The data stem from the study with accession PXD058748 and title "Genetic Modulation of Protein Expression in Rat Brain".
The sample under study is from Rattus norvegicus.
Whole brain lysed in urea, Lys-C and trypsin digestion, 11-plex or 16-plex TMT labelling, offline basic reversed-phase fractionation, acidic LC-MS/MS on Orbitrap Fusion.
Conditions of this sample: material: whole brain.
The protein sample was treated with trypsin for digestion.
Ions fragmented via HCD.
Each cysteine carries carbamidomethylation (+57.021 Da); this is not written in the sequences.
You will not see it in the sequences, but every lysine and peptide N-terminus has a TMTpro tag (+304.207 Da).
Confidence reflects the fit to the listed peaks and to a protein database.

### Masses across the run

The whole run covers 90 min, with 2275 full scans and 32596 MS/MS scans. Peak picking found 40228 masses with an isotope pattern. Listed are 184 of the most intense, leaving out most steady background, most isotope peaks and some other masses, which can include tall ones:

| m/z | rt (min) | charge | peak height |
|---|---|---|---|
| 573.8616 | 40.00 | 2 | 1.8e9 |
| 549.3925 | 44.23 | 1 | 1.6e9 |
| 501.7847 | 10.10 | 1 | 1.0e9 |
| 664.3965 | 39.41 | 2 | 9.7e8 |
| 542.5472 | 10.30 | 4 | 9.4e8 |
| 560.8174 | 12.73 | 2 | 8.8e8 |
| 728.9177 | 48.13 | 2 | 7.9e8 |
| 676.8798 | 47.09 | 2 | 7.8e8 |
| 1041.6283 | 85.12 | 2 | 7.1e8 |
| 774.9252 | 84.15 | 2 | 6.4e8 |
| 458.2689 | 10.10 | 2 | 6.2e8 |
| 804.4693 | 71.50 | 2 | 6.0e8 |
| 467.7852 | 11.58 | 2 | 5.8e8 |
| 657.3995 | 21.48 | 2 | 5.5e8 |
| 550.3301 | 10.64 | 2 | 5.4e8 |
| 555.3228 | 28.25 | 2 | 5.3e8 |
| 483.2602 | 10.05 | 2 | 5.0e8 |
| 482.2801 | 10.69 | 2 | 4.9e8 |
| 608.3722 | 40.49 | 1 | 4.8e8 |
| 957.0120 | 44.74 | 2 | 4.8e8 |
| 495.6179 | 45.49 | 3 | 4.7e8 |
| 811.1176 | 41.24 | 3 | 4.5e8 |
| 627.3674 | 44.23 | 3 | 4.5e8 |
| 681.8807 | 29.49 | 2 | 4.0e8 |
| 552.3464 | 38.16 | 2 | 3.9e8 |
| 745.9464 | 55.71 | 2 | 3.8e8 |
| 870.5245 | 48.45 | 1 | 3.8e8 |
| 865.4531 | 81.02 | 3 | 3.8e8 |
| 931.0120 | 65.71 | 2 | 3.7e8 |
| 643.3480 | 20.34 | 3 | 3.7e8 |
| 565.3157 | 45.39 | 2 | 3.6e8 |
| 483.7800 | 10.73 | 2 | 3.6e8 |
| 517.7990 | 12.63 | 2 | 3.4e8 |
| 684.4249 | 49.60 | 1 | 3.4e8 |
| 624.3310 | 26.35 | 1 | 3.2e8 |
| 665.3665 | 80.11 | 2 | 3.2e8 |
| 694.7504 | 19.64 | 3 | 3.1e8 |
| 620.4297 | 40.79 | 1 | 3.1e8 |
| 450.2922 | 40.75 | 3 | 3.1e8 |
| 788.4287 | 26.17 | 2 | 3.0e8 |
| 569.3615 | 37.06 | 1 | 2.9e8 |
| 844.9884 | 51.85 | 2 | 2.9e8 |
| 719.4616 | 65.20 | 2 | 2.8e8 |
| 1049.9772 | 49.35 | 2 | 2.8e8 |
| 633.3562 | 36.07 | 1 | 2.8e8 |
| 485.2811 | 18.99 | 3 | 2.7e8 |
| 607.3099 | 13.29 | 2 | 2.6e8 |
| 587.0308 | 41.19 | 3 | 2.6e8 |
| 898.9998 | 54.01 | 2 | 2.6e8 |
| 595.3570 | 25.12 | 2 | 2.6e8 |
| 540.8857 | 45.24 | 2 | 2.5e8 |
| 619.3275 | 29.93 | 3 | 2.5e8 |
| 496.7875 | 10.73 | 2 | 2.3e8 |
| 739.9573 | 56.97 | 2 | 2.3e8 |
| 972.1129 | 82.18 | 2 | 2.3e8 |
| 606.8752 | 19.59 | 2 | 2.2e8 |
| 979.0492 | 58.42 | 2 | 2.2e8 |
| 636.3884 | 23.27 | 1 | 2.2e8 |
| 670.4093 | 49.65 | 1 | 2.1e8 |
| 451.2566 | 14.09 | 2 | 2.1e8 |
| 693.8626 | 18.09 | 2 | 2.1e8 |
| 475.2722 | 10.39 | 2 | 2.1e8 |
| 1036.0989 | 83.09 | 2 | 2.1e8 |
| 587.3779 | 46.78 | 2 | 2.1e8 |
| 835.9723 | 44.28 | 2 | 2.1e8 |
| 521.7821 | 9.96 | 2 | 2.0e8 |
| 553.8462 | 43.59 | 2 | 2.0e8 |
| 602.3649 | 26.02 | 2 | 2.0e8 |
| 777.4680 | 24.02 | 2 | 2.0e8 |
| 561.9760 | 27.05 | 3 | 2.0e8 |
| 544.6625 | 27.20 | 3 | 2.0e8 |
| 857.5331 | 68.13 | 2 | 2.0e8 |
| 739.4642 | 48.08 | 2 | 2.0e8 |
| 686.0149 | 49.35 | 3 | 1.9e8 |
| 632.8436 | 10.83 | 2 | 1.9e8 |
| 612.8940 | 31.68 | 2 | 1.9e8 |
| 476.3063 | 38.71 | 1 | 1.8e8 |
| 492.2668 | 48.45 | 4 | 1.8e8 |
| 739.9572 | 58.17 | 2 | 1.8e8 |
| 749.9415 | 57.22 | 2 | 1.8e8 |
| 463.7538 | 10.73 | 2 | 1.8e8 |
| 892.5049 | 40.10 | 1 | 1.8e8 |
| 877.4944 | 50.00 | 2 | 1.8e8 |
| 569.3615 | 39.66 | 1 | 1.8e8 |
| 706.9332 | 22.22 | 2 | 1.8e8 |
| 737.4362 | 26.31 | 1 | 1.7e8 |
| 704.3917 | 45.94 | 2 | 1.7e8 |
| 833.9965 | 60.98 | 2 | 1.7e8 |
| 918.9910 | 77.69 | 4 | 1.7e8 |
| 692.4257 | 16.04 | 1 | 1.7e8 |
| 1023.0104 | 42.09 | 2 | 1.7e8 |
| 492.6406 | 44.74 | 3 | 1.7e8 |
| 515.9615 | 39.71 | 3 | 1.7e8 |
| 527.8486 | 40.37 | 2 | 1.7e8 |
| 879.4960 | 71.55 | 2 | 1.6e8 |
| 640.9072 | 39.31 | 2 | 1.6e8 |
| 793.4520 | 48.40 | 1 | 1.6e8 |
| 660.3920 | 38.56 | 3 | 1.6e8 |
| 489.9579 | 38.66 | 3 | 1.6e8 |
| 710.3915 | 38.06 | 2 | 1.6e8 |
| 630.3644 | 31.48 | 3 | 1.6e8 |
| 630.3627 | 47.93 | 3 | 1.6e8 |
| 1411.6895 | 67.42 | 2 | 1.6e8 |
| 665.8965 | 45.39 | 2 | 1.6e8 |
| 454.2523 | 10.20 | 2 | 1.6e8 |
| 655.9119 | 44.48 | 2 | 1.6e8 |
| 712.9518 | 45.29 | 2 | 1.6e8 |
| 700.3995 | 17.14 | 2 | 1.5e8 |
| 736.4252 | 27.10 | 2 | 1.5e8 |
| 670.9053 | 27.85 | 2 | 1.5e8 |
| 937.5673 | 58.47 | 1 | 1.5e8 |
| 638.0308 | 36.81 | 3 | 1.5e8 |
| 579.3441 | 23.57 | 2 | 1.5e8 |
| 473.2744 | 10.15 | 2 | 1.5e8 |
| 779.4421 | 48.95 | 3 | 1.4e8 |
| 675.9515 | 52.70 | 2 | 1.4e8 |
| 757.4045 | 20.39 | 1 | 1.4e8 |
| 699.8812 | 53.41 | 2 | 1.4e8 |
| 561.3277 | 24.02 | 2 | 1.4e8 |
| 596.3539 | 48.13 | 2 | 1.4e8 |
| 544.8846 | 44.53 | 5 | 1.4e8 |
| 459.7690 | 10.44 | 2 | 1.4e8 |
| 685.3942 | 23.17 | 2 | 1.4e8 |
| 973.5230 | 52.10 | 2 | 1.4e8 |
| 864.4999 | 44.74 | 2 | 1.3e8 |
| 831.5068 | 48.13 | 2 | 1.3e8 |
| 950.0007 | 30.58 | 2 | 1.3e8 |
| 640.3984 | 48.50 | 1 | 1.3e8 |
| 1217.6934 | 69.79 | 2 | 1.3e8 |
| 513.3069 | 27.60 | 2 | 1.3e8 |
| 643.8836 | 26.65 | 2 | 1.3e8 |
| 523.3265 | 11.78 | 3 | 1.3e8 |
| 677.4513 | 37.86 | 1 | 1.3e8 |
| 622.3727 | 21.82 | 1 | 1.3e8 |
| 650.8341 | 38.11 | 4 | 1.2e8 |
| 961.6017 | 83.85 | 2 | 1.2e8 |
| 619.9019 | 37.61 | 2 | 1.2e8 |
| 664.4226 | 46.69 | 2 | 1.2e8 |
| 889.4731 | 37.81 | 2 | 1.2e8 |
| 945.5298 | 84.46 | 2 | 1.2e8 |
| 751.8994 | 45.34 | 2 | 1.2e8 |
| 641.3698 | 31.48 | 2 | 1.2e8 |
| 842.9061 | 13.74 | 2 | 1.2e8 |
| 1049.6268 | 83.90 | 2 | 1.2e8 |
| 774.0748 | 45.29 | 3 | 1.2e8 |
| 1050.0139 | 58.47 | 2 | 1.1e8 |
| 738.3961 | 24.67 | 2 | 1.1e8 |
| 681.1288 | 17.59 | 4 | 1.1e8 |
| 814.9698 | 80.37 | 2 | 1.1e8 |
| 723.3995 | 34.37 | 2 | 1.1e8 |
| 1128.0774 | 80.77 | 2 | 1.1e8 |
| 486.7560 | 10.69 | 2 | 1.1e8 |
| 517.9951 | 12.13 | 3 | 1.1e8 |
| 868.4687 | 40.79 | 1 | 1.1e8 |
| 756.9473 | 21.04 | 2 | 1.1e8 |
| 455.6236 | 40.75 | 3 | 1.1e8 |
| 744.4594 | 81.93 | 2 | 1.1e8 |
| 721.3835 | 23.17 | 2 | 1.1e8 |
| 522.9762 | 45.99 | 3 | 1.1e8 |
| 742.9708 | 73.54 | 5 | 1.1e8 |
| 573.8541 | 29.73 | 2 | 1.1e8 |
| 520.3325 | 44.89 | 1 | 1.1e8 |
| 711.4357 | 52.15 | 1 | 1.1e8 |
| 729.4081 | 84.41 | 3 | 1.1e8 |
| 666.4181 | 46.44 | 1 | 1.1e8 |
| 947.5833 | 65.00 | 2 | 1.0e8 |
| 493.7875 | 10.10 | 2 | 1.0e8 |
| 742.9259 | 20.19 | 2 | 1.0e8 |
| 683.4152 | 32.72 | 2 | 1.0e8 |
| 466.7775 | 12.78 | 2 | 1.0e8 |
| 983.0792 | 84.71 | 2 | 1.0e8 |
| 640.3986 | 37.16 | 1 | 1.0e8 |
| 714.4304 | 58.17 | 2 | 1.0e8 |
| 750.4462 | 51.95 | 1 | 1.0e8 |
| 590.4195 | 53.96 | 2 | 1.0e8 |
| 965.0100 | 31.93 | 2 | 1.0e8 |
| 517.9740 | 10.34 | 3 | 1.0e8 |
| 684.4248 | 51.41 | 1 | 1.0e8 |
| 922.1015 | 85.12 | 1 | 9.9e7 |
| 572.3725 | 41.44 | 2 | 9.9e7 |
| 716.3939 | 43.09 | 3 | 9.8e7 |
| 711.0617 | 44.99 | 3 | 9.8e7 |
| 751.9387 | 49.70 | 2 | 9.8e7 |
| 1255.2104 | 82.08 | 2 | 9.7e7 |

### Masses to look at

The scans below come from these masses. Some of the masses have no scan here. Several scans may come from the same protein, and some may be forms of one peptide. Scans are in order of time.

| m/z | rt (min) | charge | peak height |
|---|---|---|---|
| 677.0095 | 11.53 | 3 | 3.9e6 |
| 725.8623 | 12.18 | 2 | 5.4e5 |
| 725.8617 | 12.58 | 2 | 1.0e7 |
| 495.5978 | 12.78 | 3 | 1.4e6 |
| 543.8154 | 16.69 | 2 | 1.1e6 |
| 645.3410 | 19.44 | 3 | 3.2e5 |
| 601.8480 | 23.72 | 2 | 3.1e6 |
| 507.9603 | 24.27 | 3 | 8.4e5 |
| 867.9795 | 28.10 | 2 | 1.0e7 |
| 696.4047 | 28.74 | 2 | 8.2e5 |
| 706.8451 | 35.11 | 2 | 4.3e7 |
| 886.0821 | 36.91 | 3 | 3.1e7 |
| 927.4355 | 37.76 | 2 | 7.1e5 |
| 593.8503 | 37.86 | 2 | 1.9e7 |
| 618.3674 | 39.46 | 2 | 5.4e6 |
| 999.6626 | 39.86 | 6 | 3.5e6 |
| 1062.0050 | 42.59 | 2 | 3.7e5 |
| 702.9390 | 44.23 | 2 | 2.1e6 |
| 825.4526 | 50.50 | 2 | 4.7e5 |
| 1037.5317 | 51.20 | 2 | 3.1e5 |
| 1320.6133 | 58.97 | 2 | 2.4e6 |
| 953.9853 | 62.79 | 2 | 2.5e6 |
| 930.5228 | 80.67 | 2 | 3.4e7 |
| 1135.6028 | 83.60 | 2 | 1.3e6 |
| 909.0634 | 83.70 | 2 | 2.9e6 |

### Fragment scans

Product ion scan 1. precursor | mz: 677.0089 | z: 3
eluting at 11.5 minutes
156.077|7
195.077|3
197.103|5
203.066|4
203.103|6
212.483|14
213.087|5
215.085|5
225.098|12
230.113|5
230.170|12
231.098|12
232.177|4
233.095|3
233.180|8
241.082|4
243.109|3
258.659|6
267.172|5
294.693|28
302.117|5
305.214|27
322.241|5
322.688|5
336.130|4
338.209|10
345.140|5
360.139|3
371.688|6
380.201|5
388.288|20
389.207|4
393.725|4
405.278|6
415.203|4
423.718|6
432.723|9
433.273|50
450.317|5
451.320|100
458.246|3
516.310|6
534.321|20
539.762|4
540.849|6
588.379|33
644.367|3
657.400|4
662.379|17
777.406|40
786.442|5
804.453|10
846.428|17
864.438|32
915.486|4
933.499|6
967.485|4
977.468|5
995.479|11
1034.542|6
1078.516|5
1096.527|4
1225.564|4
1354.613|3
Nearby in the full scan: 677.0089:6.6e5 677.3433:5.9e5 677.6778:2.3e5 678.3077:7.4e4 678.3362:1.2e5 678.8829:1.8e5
Proposed peptide: QTQDSMTEESHK
P(correct): 99%
From: SPARC-like protein 1 (Sparcl1, P24054)
Annotated peaks: 197.103: internal SH-CO; 203.066: internal DS; 203.103: internal TE-CO; 213.087: internal TE-H2O; 215.085: internal MT-H2O; 225.098: internal SH; 230.113: internal TQ; 231.098: internal TE; 233.095: internal MT; 294.693: y2^2+; 305.214: whole tag; 338.209: y3^2+; 345.140: internal TQD; 360.139: internal TEE; 393.725: y4-H2O^2+; 405.278: a1; 433.273: b1; 451.320: y1; 458.246: y5-H2O^2+; 516.310: b2-H2O; 534.321: b2; 588.379: y2; 644.367: b3-H2O; 657.400: y3-H2O; 662.379: b3; 777.406: b4; 786.442: y4-H2O; 804.453: y4; 846.428: b5-H2O; 864.438: b5; 915.486: y5-H2O; 933.499: y5; 967.485: a6; 977.468: b6-H2O; 995.479: b6; 1034.542: y6; 1078.516: b7-H2O; 1096.527: b7; 1225.564: b8; 1354.613: b9

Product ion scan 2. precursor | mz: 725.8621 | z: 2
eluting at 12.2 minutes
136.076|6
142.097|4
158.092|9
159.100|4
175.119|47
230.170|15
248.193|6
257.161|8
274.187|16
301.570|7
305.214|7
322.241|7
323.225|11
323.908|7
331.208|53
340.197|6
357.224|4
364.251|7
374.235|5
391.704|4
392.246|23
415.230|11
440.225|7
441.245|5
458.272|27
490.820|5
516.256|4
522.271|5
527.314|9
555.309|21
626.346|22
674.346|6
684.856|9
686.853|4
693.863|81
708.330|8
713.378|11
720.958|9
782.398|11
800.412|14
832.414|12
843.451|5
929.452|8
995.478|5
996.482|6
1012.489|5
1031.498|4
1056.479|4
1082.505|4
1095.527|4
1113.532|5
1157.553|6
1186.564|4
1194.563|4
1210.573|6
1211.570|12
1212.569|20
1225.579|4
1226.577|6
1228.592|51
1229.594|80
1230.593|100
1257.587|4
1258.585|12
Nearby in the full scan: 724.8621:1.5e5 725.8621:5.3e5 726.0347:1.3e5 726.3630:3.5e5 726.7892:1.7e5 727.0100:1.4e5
Proposed peptide: SYASSETM[Oxidation]VR
P(correct): 99%
From: Glial fibrillary acidic protein (Gfap, P47819)
Annotated peaks: 136.076: Imm-Y; 158.092: y1-NH3; 175.119: y1; 257.161: y2-NH3; 274.187: y2; 305.214: whole tag; 357.224: y3-CH4SO; 364.251: a1; 392.246: b1; 458.272: y4-CH4SO; 522.271: y4; 527.314: a2; 555.309: b2; 626.346: b3; 674.346: y6-CH4SO; 693.863: prec-CH4SO^2+; 713.378: b4; 782.398: b5-H2O; 800.412: b5; 832.414: y8-CH4SO; 929.452: b6; 995.478: y9-CH4SO; 996.482: y9-CH4SO isotope; 1012.489: b7-H2O; 1113.532: b8-CH4SO; 1258.585: b9-H2O

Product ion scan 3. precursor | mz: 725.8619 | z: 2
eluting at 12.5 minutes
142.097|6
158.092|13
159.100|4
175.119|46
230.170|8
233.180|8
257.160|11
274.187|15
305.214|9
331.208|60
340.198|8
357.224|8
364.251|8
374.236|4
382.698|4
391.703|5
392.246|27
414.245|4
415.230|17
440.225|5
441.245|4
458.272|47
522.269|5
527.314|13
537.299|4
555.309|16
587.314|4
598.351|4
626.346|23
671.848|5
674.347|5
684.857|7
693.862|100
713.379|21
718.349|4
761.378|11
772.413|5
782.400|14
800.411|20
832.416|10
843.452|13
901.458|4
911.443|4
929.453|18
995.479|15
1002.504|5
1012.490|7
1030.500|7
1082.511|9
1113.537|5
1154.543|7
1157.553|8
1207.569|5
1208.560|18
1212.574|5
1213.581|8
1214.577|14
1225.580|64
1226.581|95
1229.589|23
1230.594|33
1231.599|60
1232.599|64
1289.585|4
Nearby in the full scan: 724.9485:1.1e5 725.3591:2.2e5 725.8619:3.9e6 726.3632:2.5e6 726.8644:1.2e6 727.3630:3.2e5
Same precursor as scan 2 and at about the same time. The peaks in common include scan 2's b2, b3, b4, b5, b6, y1, y2 and y4.
Proposed peptide: SYASSETM[Oxidation]VR
P(correct): 99%
From: Glial fibrillary acidic protein (Gfap, P47819)
Annotated peaks: 158.092: y1-NH3; 175.119: y1; 257.160: y2-NH3; 274.187: y2; 305.214: whole tag; 357.224: y3-CH4SO; 364.251: a1; 392.246: b1; 458.272: y4-CH4SO; 522.269: y4; 527.314: a2; 537.299: b2-H2O; 555.309: b2; 587.314: y5-CH4SO; 598.351: a3; 626.346: b3; 674.347: y6-CH4SO; 693.862: prec-CH4SO^2+; 713.379: b4; 761.378: y7-CH4SO; 772.413: a5; 782.400: b5-H2O; 800.411: b5; 832.416: y8-CH4SO; 901.458: a6; 911.443: b6-H2O; 929.453: b6; 995.479: y9-CH4SO; 1002.504: a7; 1012.490: b7-H2O; 1030.500: b7; 1113.537: b8-CH4SO

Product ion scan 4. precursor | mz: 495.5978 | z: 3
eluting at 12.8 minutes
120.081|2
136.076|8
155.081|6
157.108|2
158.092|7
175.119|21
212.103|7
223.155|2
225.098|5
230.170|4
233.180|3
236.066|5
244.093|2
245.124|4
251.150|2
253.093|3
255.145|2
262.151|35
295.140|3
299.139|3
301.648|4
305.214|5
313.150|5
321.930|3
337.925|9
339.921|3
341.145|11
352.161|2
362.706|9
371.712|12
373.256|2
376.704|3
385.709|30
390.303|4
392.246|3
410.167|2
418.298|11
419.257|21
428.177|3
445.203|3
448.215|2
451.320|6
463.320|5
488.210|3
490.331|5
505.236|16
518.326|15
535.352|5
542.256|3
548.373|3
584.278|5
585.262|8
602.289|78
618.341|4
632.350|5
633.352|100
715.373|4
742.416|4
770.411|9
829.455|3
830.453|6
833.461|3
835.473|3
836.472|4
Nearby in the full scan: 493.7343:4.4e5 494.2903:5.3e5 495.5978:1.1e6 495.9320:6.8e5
Proposed peptide: NVDHLPGGESR
P(correct): 99%
From: TBC1 domain family member 1 (Tbc1d1, A0A8I5ZMX5)
Annotated peaks: 155.081: internal PG; 157.108: y1-H2O; 158.092: y1-NH3; 175.119: y1; 212.103: internal PGG; 223.155: internal HL-CO; 225.098: internal DH-CO; 244.093: internal GGE; 245.124: y2-NH3; 251.150: internal HL; 253.093: internal DH; 262.151: y2; 301.648: y6^2+; 305.214: whole tag; 341.145: internal PGGE; 352.161: internal VDH; 376.704: b4-H2O^2+; 385.709: b4^2+; 419.257: b1; 428.177: internal PGGES; 448.215: y4; 488.210: y5-NH3; 490.331: a2; 505.236: y5; 518.326: b2; 584.278: y6-H2O; 585.262: y6-NH3; 602.289: y6; 633.352: b3; 715.373: y7; 742.416: a4; 770.411: b4

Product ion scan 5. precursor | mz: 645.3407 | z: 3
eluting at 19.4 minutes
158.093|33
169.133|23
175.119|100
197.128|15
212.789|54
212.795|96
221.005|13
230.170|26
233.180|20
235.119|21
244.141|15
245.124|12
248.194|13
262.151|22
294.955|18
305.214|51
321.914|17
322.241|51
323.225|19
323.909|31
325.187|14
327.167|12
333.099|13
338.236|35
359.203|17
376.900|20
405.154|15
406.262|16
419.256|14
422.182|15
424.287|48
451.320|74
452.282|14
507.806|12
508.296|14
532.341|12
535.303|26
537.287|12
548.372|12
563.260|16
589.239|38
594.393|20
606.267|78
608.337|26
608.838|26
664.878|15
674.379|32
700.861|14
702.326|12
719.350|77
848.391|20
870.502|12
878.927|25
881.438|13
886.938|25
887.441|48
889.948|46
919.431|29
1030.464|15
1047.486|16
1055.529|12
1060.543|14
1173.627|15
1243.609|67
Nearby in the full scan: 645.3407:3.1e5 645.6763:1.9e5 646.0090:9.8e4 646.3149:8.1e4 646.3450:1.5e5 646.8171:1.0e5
Proposed peptide: TERPVQAELPSCSR
P(correct): 99%
From: RNA-binding motif protein, X-linked 2 (Rbmx2, B0BN49)
Annotated peaks: 158.093: y1-NH3; 169.133: internal PV-CO; 175.119: y1; 197.128: internal PV; 244.141: y2-H2O; 245.124: y2-NH3; 262.151: y2; 305.214: whole tag; 325.187: internal PVQ; 405.154: y3-NH3; 406.262: b1; 422.182: y3; 508.296: b6^2+; 535.303: b2; 589.239: y5-NH3; 606.267: y5; 608.337: b8^2+; 608.838: b8^2+ isotope; 664.878: b9^2+; 674.379: b3-NH3; 702.326: y6-NH3; 719.350: y6; 848.391: y7; 870.502: b5-NH3; 919.431: y8; 1030.464: y9-NH3; 1047.486: y9; 1243.609: y11

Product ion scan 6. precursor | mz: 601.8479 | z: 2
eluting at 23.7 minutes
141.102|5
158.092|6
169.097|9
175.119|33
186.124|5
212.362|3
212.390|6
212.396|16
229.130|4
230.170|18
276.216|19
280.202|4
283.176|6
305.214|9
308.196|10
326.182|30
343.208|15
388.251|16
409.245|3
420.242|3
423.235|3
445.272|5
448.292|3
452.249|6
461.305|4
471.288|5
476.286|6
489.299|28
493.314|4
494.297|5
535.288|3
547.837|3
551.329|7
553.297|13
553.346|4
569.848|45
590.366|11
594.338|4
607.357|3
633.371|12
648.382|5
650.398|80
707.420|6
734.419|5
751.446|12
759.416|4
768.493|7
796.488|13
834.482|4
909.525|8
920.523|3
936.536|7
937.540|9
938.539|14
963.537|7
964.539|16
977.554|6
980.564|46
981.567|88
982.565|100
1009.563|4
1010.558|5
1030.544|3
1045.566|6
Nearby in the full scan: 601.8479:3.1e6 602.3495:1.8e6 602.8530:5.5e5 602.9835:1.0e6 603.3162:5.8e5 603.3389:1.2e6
Proposed peptide: M[Oxidation]TPPLPAR
P(correct): 99%
From: Glial fibrillary acidic protein (Gfap, P47819)
Annotated peaks: 158.092: y1-NH3; 175.119: y1; 229.130: y2-NH3; 305.214: whole tag; 308.196: internal PPL; 326.182: y3-NH3; 343.208: y3; 409.245: internal TPPL; 452.249: b1; 476.286: internal PPLPA; 489.299: b2-CH4SO; 535.288: b2-H2O; 553.297: b2; 553.346: y5; 569.848: prec-CH4SO^2+; 633.371: y6-NH3; 650.398: y6; 734.419: y7-NH3; 751.446: y7; 796.488: b5-CH4SO; 1010.558: b7-H2O

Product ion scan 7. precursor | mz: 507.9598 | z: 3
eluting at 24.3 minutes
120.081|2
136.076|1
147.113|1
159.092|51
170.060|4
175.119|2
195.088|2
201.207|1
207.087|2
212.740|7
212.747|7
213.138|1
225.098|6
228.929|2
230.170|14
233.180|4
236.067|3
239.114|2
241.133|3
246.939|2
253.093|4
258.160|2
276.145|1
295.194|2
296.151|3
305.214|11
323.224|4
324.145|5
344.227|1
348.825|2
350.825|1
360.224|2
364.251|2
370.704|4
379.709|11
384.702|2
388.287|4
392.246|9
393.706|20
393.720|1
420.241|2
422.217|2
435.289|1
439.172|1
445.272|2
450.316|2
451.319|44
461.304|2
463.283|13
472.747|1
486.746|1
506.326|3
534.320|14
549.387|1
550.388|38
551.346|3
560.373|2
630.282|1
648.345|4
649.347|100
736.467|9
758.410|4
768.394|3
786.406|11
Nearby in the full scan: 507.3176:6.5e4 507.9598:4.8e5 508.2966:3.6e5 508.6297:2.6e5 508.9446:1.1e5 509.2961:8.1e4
Proposed peptide: SAADHWVK
P(correct): 99%
From: WD repeat and FYVE domain-containing protein 3 (Wdfy3, A0A8I6A7K7)
Annotated peaks: 159.092: Imm-W; 225.098: internal DH-CO; 253.093: internal DH; 296.151: internal HW-CO; 305.214: whole tag; 324.145: internal HW; 360.224: y3-NH3^2+; 364.251: a1; 384.702: b5-H2O^2+; 392.246: b1; 393.706: b5^2+; 435.289: a2; 439.172: internal DHW; 445.272: b2-H2O; 451.319: y1; 463.283: b2; 486.746: b6^2+; 506.326: a3; 534.320: b3; 550.388: y2; 649.347: b4; 736.467: y3; 758.410: a5; 768.394: b5-H2O; 786.406: b5

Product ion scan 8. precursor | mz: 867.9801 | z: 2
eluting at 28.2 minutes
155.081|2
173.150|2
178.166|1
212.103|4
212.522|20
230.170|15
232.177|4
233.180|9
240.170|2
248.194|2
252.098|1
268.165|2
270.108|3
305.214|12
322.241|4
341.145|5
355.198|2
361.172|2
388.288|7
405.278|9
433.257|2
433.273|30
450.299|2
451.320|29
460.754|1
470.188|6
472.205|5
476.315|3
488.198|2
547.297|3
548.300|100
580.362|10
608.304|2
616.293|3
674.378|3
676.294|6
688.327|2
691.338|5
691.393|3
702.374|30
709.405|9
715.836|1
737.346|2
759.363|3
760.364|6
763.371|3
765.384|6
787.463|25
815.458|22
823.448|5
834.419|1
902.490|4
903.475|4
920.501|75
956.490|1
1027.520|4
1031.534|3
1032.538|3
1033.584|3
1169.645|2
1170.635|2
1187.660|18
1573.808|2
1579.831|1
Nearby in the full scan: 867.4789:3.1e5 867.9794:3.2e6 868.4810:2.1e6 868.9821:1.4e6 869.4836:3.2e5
Proposed peptide: QDPGIPNEEK
P(correct): 99%
From: SPARC-like protein 1 (Sparcl1, P24054)
Annotated peaks: 155.081: internal PG; 212.103: internal PN; 268.165: internal PGI; 270.108: internal DPG; 305.214: whole tag; 341.145: internal PNE; 405.278: a1; 433.273: b1; 451.320: y1; 460.754: y5^2+; 470.188: internal PNEE; 548.300: b2; 580.362: y2; 608.304: internal PGIPNE; 674.378: a4; 691.393: y3-H2O; 702.374: b4; 709.405: y3; 787.463: a5; 815.458: b5; 823.448: y4; 902.490: y5-H2O; 903.475: y5-NH3; 920.501: y5; 1033.584: y6; 1169.645: y8-H2O; 1170.635: y8-NH3; 1187.660: y8

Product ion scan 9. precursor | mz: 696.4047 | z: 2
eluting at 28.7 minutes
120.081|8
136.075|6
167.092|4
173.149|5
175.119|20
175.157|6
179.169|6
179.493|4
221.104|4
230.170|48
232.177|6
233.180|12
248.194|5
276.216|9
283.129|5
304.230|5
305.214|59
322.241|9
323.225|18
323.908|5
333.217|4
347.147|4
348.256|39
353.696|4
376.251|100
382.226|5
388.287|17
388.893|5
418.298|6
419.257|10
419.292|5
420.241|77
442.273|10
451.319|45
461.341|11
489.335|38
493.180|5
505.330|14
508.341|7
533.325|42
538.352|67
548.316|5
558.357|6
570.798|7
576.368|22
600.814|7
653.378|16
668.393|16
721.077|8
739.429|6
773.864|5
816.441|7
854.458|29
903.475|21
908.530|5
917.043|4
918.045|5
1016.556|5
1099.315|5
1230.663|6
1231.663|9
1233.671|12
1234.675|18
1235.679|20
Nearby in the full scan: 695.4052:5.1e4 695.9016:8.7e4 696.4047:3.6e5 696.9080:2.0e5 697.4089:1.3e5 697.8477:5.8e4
Proposed peptide: AISYDSK
P(correct): 99%
From: WD repeat and FYVE domain-containing protein 3 (Wdfy3, A0A8I6A7K7)
Annotated peaks: 136.075: Imm-Y; 305.214: whole tag; 348.256: a1; 376.251: b1; 451.319: y1; 461.341: a2; 489.335: b2; 538.352: y2; 558.357: b3-H2O; 576.368: b3; 653.378: y3; 739.429: b4; 816.441: y4; 854.458: b5; 903.475: y5; 1016.556: y6

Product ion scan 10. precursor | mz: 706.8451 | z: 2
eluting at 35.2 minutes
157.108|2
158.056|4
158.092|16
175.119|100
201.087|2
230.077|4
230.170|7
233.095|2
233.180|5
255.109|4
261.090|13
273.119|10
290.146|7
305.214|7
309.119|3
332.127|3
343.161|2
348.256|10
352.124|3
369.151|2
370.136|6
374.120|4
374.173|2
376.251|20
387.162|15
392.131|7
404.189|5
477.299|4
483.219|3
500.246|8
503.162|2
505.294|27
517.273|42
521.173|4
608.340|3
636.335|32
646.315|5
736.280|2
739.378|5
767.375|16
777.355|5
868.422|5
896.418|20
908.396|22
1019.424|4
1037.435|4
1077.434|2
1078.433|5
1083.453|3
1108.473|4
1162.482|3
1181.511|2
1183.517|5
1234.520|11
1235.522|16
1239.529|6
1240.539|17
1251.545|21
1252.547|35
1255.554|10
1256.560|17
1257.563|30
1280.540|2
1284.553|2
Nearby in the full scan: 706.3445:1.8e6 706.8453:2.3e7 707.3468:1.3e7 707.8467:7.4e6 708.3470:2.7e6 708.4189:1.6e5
Proposed peptide: AEMMELNDR
P(correct): 99%
From: Glial fibrillary acidic protein (Gfap, P47819)
Annotated peaks: 157.108: y1-H2O; 158.092: y1-NH3; 175.119: y1; 230.077: internal ND; 233.095: internal EM-CO; 261.090: internal EM; 273.119: y2-NH3; 290.146: y2; 305.214: whole tag; 343.161: internal LND; 348.256: a1; 374.120: internal EMM-H2O; 374.173: internal MEL; 376.251: b1; 387.162: y3-NH3; 392.131: internal EMM; 404.189: y3; 477.299: a2; 500.246: y4-NH3; 505.294: b2; 517.273: y4; 521.173: internal EMME; 608.340: a3; 636.335: b3; 646.315: y5; 739.378: a4; 767.375: b4; 777.355: y6; 868.422: a5; 896.418: b5; 908.396: y7; 1019.424: y8-H2O; 1037.435: y8

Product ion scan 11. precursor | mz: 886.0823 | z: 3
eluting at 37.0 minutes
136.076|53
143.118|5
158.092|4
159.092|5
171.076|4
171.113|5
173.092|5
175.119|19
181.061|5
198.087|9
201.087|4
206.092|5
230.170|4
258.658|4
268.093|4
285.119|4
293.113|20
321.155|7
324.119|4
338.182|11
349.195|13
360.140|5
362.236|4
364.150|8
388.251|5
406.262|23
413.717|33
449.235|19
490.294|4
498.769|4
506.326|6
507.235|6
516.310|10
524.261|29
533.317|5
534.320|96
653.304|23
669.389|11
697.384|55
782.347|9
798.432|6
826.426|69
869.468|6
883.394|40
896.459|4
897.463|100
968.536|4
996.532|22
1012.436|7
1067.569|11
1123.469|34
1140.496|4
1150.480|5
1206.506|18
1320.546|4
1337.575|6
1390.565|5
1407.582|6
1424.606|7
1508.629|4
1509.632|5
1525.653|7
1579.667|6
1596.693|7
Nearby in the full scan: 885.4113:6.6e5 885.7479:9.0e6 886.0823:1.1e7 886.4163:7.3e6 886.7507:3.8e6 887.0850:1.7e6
Proposed peptide: TQYEAVATSNM[Oxidation]QETEEWYR
P(correct): 90%
From: Glial fibrillary acidic protein (Gfap, P47819)
Annotated peaks: 136.076: Imm-Y; 143.118: internal AV-CO; 158.092: y1-NH3; 159.092: Imm-W; 171.113: internal AV; 173.092: internal AT; 175.119: y1; 201.087: internal EA; 293.113: internal YE; 321.155: y2-NH3; 338.182: y2; 360.140: internal ETE; 364.150: internal YEA; 406.262: b1; 506.326: a2; 507.235: y3-NH3; 516.310: b2-H2O; 524.261: y3; 534.320: b2; 653.304: y4; 669.389: a3; 697.384: b3; 782.347: y5; 798.432: a4; 826.426: b4; 869.468: a5; 883.394: y6; 897.463: b5; 968.536: a6; 996.532: b6; 1012.436: y7; 1067.569: b7; 1123.469: y8-NH3; 1140.496: y8; 1337.575: y10-CH4SO; 1424.606: y11-CH4SO; 1525.653: y12-CH4SO; 1596.693: y13-CH4SO

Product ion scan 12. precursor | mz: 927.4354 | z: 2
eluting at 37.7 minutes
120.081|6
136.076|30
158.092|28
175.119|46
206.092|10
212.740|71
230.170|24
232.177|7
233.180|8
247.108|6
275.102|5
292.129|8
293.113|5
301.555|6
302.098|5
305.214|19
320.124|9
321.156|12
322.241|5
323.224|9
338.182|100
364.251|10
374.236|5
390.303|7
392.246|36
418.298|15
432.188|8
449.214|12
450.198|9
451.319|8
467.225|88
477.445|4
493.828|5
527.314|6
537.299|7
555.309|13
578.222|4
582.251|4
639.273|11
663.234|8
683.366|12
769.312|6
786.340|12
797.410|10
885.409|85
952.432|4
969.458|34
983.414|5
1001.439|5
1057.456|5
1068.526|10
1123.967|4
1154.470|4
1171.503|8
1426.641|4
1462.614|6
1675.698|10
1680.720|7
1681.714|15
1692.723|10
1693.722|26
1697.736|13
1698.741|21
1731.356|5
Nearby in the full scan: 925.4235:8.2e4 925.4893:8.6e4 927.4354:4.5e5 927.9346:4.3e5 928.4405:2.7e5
Proposed peptide: SYQNGDVFGDEYR
P(correct): 99%
From: Proliferation-inducing protein 13 (C13h1orf21, A6ICT2)
Annotated peaks: 120.081: Imm-F; 136.076: Imm-Y; 158.092: y1-NH3; 175.119: y1; 275.102: internal EY-H2O; 292.129: internal YQ; 293.113: internal EY; 302.098: internal GDE; 305.214: whole tag; 320.124: internal FGD; 321.156: y2-NH3; 338.182: y2; 364.251: a1; 392.246: b1; 449.214: y3-H2O; 450.198: y3-NH3; 467.225: y3; 527.314: a2; 537.299: b2-H2O; 555.309: b2; 582.251: y4; 639.273: y5; 683.366: b3; 769.312: y6-NH3; 786.340: y6; 797.410: b4; 885.409: y7; 952.432: b6-NH3; 969.458: b6; 983.414: y8-NH3; 1057.456: y9; 1068.526: b7; 1154.470: y10-NH3; 1171.503: y10; 1462.614: y12

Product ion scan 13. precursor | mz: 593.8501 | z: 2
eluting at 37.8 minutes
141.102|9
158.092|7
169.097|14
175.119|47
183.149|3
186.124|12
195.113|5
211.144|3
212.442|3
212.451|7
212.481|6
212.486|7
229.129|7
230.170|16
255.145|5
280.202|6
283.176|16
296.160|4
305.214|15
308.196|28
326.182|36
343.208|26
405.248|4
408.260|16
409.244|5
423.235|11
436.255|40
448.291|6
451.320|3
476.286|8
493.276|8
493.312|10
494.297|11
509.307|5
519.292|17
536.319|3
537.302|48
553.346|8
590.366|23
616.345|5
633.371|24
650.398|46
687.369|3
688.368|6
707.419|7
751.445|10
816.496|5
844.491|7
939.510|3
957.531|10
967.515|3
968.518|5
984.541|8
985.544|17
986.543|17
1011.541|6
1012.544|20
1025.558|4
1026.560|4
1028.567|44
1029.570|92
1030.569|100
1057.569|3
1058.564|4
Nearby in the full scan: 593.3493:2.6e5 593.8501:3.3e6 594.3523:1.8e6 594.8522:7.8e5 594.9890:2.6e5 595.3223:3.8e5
Against scan 6, this peptide measures about 16.00 Da lighter. The peaks in common include that scan's y1, y3, y5, y6 and y7. Shifted by that mass: that scan's b1 to 436.255, b2 to 537.302.
Proposed peptide: MTPPLPAR
P(correct): 99%
From: Glial fibrillary acidic protein (Gfap, P47819)
Annotated peaks: 158.092: y1-NH3; 175.119: y1; 229.129: y2-NH3; 296.160: internal TPP; 305.214: whole tag; 308.196: internal PPL; 326.182: y3-NH3; 343.208: y3; 405.248: internal PPLP; 408.260: a1; 409.244: internal TPPL; 436.255: b1; 476.286: internal PPLPA; 509.307: a2; 519.292: b2-H2O; 536.319: y5-NH3; 537.302: b2; 553.346: y5; 616.345: b3-H2O; 633.371: y6-NH3; 650.398: y6; 751.445: y7; 816.496: a5; 844.491: b5

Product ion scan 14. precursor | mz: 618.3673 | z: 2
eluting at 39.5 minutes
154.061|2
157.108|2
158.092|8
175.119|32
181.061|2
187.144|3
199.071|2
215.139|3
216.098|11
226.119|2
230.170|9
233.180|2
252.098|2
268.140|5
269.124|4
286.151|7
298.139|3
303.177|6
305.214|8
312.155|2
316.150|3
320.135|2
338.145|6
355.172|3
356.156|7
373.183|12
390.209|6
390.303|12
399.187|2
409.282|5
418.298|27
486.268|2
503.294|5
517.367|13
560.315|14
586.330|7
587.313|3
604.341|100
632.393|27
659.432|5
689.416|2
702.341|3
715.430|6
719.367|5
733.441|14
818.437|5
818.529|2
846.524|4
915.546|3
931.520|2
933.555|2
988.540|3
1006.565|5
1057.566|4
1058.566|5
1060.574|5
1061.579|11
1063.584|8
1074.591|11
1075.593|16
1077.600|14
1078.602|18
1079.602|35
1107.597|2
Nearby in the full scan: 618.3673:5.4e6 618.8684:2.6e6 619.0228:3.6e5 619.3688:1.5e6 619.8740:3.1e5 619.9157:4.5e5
Proposed peptide: LVDTLSQR
P(correct): 99%
From: Septin-9 (Septin9, Q9QZR6)
Annotated peaks: 157.108: y1-H2O; 158.092: y1-NH3; 175.119: y1; 187.144: internal TL-CO; 215.139: internal TL; 216.098: internal SQ; 286.151: y2-NH3; 298.139: internal VDT-H2O; 303.177: y2; 305.214: whole tag; 316.150: internal VDT; 373.183: y3-NH3; 390.209: y3; 390.303: a1; 418.298: b1; 486.268: y4-NH3; 503.294: y4; 517.367: b2; 586.330: y5-H2O; 587.313: y5-NH3; 604.341: y5; 632.393: b3; 702.341: y6-NH3; 715.430: b4-H2O; 719.367: y6; 733.441: b4; 818.437: y7; 818.529: a5; 846.524: b5; 915.546: b6-H2O; 933.555: b6

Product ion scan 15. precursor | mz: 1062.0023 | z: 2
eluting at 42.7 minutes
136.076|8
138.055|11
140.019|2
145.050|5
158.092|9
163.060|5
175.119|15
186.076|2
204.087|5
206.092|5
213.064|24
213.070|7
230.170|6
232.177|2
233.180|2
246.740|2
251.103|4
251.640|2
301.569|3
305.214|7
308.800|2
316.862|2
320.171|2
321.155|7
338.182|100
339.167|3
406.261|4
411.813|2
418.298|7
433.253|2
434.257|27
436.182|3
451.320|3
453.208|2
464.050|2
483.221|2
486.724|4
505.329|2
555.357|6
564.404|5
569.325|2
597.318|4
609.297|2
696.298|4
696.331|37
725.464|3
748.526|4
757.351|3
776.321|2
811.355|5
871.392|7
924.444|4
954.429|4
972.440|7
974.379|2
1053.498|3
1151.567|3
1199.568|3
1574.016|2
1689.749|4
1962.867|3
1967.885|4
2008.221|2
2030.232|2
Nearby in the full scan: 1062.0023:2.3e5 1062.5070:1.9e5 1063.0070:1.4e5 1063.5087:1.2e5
Proposed peptide: EYCNTVQLDSGVDYR
P(correct): 99%
From: AFG1-like ATPase (Afg1l, Q32PX9)
Annotated peaks: 136.076: Imm-Y; 158.092: y1-NH3; 175.119: y1; 305.214: whole tag; 320.171: y2-H2O; 321.155: y2-NH3; 338.182: y2; 406.261: a1; 434.257: b1; 436.182: y3-NH3; 453.208: y3; 569.325: a2; 597.318: b2; 609.297: y5; 696.331: y6; 757.351: b3; 811.355: y7; 871.392: b4; 924.444: y8; 954.429: b5-H2O; 972.440: b5; 1053.498: prec-NH3^2+; 1151.567: y10; 1199.568: b7; 1689.749: y14

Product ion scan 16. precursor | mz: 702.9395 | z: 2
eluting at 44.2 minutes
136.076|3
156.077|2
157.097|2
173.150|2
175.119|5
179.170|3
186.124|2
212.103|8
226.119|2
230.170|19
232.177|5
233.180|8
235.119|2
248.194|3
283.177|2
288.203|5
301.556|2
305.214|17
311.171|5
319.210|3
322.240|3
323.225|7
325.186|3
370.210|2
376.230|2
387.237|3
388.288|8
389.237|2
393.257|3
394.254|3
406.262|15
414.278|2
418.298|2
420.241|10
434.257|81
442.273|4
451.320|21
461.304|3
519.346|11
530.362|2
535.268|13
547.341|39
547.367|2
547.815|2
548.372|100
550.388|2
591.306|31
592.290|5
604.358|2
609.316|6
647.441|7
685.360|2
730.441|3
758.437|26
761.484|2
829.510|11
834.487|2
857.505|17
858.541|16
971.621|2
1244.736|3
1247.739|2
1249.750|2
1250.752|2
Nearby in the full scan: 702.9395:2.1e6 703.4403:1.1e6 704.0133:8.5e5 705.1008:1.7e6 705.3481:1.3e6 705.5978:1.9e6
Proposed peptide: ELPNVPK
P(correct): 98%
From: A-kinase anchoring protein 9 (Akap9, A0A0G2K548)
Annotated peaks: 212.103: internal PN; 305.214: whole tag; 311.171: internal PNV; 325.186: internal LPN; 406.262: a1; 434.257: b1; 451.320: y1; 519.346: a2; 530.362: y2-H2O; 547.341: b2; 548.372: y2; 647.441: y3; 730.441: a4; 758.437: b4; 761.484: y4; 829.510: a5; 857.505: b5; 858.541: y5; 971.621: y6

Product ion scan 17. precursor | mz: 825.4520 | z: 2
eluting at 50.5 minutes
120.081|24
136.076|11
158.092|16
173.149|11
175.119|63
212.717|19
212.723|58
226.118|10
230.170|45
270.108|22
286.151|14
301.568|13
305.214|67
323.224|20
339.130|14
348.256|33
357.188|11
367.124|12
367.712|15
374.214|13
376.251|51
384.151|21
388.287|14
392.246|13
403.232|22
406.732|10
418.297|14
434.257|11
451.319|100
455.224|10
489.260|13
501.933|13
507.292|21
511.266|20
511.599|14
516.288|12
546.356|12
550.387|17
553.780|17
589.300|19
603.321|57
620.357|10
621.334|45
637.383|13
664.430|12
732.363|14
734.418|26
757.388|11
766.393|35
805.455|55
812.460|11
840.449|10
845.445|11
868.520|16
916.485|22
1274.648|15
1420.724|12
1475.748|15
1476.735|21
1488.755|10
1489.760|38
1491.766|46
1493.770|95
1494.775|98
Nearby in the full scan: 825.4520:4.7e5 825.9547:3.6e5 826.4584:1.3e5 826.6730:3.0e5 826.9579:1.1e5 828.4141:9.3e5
Proposed peptide: AMNLALESAAAQR
P(correct): 99%
From: Disks large-associated protein 2 (Dlgap2, P97837)
Annotated peaks: 158.092: y1-NH3; 175.119: y1; 286.151: y2-NH3; 305.214: whole tag; 348.256: a1; 357.188: y3-NH3; 374.214: y3; 376.251: b1; 507.292: b2; 516.288: y5; 603.321: y6; 621.334: b3; 732.363: y7; 734.418: b4; 805.455: b5; 845.445: y8; 916.485: y9; 1274.648: y12

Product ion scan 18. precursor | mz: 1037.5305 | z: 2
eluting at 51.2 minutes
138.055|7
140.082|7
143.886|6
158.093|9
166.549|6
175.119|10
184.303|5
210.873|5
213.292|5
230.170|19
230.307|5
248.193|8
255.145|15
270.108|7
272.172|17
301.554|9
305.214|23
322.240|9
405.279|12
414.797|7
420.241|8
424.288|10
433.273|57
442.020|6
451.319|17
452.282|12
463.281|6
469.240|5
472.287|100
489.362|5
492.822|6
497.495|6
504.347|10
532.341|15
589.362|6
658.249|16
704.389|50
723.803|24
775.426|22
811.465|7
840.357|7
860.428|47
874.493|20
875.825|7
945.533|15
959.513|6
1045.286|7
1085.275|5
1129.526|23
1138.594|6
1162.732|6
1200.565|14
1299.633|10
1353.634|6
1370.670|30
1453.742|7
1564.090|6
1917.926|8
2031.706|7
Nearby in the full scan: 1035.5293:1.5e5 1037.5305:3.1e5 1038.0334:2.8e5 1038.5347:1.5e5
Proposed peptide: QVGDAVAPGDCLDSIPR
P(correct): 99%
From: Rho guanine nucleotide exchange factor 12 (Arhgef12, Q5BMA6)
Annotated peaks: 158.093: y1-NH3; 175.119: y1; 255.145: y2-NH3; 270.108: internal PGD; 272.172: y2; 305.214: whole tag; 405.279: a1; 433.273: b1; 472.287: y4; 504.347: a2; 532.341: b2; 589.362: b3; 658.249: internal PGDCLD; 704.389: b4; 775.426: b5; 860.428: y7; 874.493: b6; 945.533: b7; 1129.526: y10; 1200.565: y11; 1299.633: y12; 1353.634: y13-NH3; 1370.670: y13

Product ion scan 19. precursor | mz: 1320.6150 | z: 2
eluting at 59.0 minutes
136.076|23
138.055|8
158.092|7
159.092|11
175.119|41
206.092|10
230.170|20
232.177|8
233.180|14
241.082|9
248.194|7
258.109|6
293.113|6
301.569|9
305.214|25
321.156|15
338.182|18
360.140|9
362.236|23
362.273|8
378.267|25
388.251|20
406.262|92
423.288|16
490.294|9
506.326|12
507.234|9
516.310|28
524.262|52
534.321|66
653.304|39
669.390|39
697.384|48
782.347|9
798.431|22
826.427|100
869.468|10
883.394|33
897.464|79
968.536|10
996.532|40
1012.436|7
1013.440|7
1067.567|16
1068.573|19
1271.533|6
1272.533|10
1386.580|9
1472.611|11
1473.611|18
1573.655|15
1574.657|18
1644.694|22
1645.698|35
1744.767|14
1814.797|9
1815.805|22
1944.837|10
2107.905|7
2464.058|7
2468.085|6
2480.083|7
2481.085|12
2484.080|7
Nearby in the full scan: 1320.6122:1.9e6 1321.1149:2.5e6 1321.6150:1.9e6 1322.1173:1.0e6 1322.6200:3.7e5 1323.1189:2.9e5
Relative to scan 11, this peptide measures about 16.01 Da lighter. Recurring here: that scan's b7, y1, y2, y3, y4, y5, y6 and y7.
Proposed peptide: TQYEAVATSNMQETEEWYR
P(correct): 99%
From: Glial fibrillary acidic protein (Gfap, P47819)
Annotated peaks: 136.076: Imm-Y; 158.092: y1-NH3; 159.092: Imm-W; 175.119: y1; 258.109: internal QE; 293.113: internal YE; 305.214: whole tag; 321.156: y2-NH3; 338.182: y2; 360.140: internal ETE; 378.267: a1; 406.262: b1; 506.326: a2; 507.234: y3-NH3; 516.310: b2-H2O; 524.262: y3; 534.321: b2; 653.304: y4; 669.390: a3; 697.384: b3; 782.347: y5; 798.431: a4; 826.427: b4; 869.468: a5; 883.394: y6; 897.464: b5; 968.536: a6; 996.532: b6; 1012.436: y7; 1013.440: y7 isotope; 1067.567: b7; 1068.573: b7 isotope; 1271.533: y9; 1272.533: y9 isotope; 1472.611: y11; 1473.611: y11 isotope; 1573.655: y12; 1574.657: y12 isotope; 1644.694: y13; 1645.698: y13 isotope; 1814.797: y15

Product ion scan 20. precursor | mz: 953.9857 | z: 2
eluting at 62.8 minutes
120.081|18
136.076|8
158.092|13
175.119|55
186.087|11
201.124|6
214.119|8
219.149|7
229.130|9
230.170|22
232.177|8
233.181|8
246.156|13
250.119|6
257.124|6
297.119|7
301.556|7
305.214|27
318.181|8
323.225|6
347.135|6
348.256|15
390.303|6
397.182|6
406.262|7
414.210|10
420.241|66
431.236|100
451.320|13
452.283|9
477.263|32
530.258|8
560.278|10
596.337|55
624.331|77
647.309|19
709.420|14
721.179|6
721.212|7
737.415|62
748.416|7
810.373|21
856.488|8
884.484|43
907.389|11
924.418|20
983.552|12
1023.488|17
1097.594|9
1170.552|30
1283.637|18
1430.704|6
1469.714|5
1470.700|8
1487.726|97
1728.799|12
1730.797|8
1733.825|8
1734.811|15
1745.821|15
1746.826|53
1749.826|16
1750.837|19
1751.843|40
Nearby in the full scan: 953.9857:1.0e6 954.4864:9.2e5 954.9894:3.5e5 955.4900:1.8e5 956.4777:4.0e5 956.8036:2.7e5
Proposed peptide: DGFIFVNYSEGQAR
P(correct): 99%
From: WD repeat and FYVE domain-containing protein 3 (Wdfy3, A0A8I6A7K7)
Annotated peaks: 120.081: Imm-F; 136.076: Imm-Y; 158.092: y1-NH3; 175.119: y1; 186.087: internal GQ; 214.119: internal VN; 229.130: y2-NH3; 246.156: y2; 257.124: internal GQA; 305.214: whole tag; 318.181: internal GFI; 414.210: y4-NH3; 420.241: b1; 431.236: y4; 477.263: b2; 560.278: y5; 596.337: a3; 624.331: b3; 647.309: y6; 709.420: a4; 737.415: b4; 810.373: y7; 856.488: a5; 884.484: b5; 907.389: y8-NH3; 924.418: y8; 983.552: b6; 1023.488: y9; 1097.594: b7; 1170.552: y10; 1283.637: y11; 1430.704: y12; 1469.714: y13-H2O; 1470.700: y13-NH3; 1487.726: y13

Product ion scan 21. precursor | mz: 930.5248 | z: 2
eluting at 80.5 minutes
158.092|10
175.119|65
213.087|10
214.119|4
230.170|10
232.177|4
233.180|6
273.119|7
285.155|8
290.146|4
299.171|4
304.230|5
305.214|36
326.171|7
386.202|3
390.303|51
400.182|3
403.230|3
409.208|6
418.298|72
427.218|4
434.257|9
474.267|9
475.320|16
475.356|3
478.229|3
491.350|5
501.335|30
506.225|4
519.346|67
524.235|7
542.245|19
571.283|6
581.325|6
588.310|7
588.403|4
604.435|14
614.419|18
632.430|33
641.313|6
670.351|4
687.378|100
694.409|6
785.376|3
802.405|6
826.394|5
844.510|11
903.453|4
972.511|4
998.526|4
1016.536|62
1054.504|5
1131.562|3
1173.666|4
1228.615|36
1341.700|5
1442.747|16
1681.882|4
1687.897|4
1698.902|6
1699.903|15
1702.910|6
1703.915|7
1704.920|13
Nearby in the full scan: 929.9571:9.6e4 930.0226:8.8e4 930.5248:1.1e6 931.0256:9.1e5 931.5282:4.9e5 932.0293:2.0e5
Proposed peptide: ITIPDLTDVNAIDR
P(correct): 99%
From: Gamma-aminobutyric acid receptor subunit beta-2 (Gabrb2, P63138)
Annotated peaks: 158.092: y1-NH3; 175.119: y1; 213.087: internal PD; 214.119: internal VN; 273.119: y2-NH3; 285.155: internal VNA; 290.146: y2; 299.171: internal NAI; 305.214: whole tag; 326.171: internal IPD; 386.202: y3-NH3; 390.303: a1; 400.182: internal DVNA; 403.230: y3; 418.298: b1; 427.218: internal TIPD; 474.267: y4; 491.350: a2; 501.335: b2-H2O; 519.346: b2; 542.245: internal PDLTD; 571.283: y5-NH3; 588.310: y5; 604.435: a3; 614.419: b3-H2O; 632.430: b3; 641.313: internal PDLTDV; 670.351: y6-NH3; 687.378: y6; 785.376: y7-NH3; 802.405: y7; 844.510: b5; 903.453: y8; 998.526: y9-H2O; 1016.536: y9; 1131.562: y10; 1173.666: b8; 1228.615: y11; 1341.700: y12; 1442.747: y13

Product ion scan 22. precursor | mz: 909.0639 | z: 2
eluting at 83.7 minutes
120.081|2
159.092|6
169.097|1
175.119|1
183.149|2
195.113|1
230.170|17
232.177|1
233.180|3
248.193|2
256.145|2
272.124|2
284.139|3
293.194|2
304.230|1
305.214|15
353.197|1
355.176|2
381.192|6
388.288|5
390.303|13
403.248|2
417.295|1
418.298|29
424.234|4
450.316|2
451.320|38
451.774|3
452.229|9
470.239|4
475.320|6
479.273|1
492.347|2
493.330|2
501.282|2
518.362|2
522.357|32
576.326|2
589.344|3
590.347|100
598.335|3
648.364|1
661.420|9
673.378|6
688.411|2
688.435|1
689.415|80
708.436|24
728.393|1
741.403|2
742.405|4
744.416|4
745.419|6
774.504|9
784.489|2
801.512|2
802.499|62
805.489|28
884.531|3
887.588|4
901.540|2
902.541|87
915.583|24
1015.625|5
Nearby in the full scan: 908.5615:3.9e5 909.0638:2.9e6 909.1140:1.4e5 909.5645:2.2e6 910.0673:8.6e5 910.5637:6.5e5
Proposed peptide: LGDVILPPWAK
P(correct): 99%
From: WD repeat and FYVE domain-containing protein 3 (Wdfy3, A0A8I6A7K7)
Annotated peaks: 159.092: Imm-W; 195.113: internal PP; 256.145: internal PW-CO; 272.124: internal GDV; 284.139: internal PW; 305.214: whole tag; 355.176: internal PWA; 381.192: internal PPW; 390.303: a1; 418.298: b1; 451.320: y1; 451.774: y5^2+; 452.229: internal PPWA; 475.320: b2; 522.357: y2; 590.347: b3; 661.420: a4; 689.415: b4; 708.436: y3; 774.504: a5; 784.489: b5-H2O; 802.499: b5; 805.489: y4; 887.588: a6; 902.541: y5; 915.583: b6; 1015.625: y6

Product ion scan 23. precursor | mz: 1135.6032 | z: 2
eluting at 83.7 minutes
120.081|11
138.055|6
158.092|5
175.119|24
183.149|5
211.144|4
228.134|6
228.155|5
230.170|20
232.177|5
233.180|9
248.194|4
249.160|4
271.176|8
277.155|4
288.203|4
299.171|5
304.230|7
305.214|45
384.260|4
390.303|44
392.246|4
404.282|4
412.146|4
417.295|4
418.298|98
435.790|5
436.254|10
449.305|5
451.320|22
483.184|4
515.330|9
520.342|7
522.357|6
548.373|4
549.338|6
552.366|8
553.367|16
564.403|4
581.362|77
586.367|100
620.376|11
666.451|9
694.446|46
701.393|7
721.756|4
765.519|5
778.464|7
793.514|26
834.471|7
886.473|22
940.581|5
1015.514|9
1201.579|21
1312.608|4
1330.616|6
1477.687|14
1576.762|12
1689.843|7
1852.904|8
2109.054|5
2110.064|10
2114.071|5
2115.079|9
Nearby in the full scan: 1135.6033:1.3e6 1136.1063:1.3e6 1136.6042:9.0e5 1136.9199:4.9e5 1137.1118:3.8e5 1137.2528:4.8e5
Proposed peptide: LYIVFEGEEGQDAGGLLR
P(correct): 99%
From: E3 ubiquitin-protein ligase HUWE1 (Huwe1, P51593)
Annotated peaks: 120.081: Imm-F; 158.092: y1-NH3; 175.119: y1; 228.134: internal GGL; 249.160: internal YI-CO; 271.176: y2-NH3; 277.155: internal YI; 288.203: y2; 299.171: internal AGGL; 305.214: whole tag; 384.260: y3-NH3; 390.303: a1; 418.298: b1; 515.330: y5; 553.367: a2; 581.362: b2; 586.367: y6; 666.451: a3; 694.446: b3; 701.393: y7; 765.519: a4; 793.514: b4; 886.473: y9; 940.581: b5; 1015.514: y10; 1201.579: y12; 1312.608: y13-H2O; 1330.616: y13; 1477.687: y14; 1576.762: y15; 1689.843: y16; 1852.904: y17

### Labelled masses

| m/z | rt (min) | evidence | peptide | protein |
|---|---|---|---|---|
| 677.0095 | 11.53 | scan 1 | QTQDSMTEESHK | Sparcl1 |
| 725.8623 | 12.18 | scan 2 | SYASSETM[Oxidation]VR | Gfap |
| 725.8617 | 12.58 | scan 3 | SYASSETM[Oxidation]VR | Gfap |
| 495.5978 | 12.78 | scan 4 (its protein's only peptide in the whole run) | NVDHLPGGESR | Tbc1d1 (rests on one peptide) |
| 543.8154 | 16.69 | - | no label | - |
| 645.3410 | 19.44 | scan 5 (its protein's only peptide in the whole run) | TERPVQAELPSCSR | Rbmx2 (rests on one peptide) |
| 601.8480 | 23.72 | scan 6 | M[Oxidation]TPPLPAR | Gfap |
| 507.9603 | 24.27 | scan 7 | SAADHWVK | Wdfy3 |
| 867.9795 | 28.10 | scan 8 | QDPGIPNEEK | Sparcl1 |
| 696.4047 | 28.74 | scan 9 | AISYDSK | Wdfy3 |
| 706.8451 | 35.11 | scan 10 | AEMMELNDR | Gfap |
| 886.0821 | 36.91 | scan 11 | TQYEAVATSNM[Oxidation]QETEEWYR | Gfap |
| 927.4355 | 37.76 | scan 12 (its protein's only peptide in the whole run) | SYQNGDVFGDEYR | C13h1orf21 (rests on one peptide) |
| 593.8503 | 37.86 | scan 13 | MTPPLPAR | Gfap |
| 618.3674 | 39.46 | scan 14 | LVDTLSQR | Septin9 |
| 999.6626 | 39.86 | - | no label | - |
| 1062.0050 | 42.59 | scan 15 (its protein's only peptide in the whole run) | EYCNTVQLDSGVDYR | Afg1l (rests on one peptide) |
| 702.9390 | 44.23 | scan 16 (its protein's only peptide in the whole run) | ELPNVPK | Akap9 (rests on one peptide) |
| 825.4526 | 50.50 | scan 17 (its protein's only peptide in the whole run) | AMNLALESAAAQR | Dlgap2 (rests on one peptide) |
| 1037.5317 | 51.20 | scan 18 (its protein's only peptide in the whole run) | QVGDAVAPGDCLDSIPR | Arhgef12 (rests on one peptide) |
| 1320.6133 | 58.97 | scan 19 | TQYEAVATSNMQETEEWYR | Gfap |
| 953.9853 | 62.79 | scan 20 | DGFIFVNYSEGQAR | Wdfy3 |
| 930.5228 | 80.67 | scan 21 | ITIPDLTDVNAIDR | Gabrb2 |
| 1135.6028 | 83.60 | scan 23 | LYIVFEGEEGQDAGGLLR | Huwe1 |
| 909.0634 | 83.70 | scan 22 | LGDVILPPWAK | Wdfy3 |

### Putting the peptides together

- Scans 1 and 8: 2 peptides of SPARC-like protein 1 (Sparcl1, P24054). These scans cover residues 169-190 of its 634 residues.
- Scans 2, 3, 6, 10, 11, 13 and 19: 4 peptides of Glial fibrillary acidic protein (Gfap, P47819). These scans cover residues 12-21, 40-47, 69-77 and 238-256 of its 430 residues.
- Scans 7, 9, 20 and 22: 4 peptides of WD repeat and FYVE domain-containing protein 3 (Wdfy3, A0A8I6A7K7). These scans cover residues 2433-2439, 2875-2885, 3345-3358 and 3445-3452 of its 3525 residues.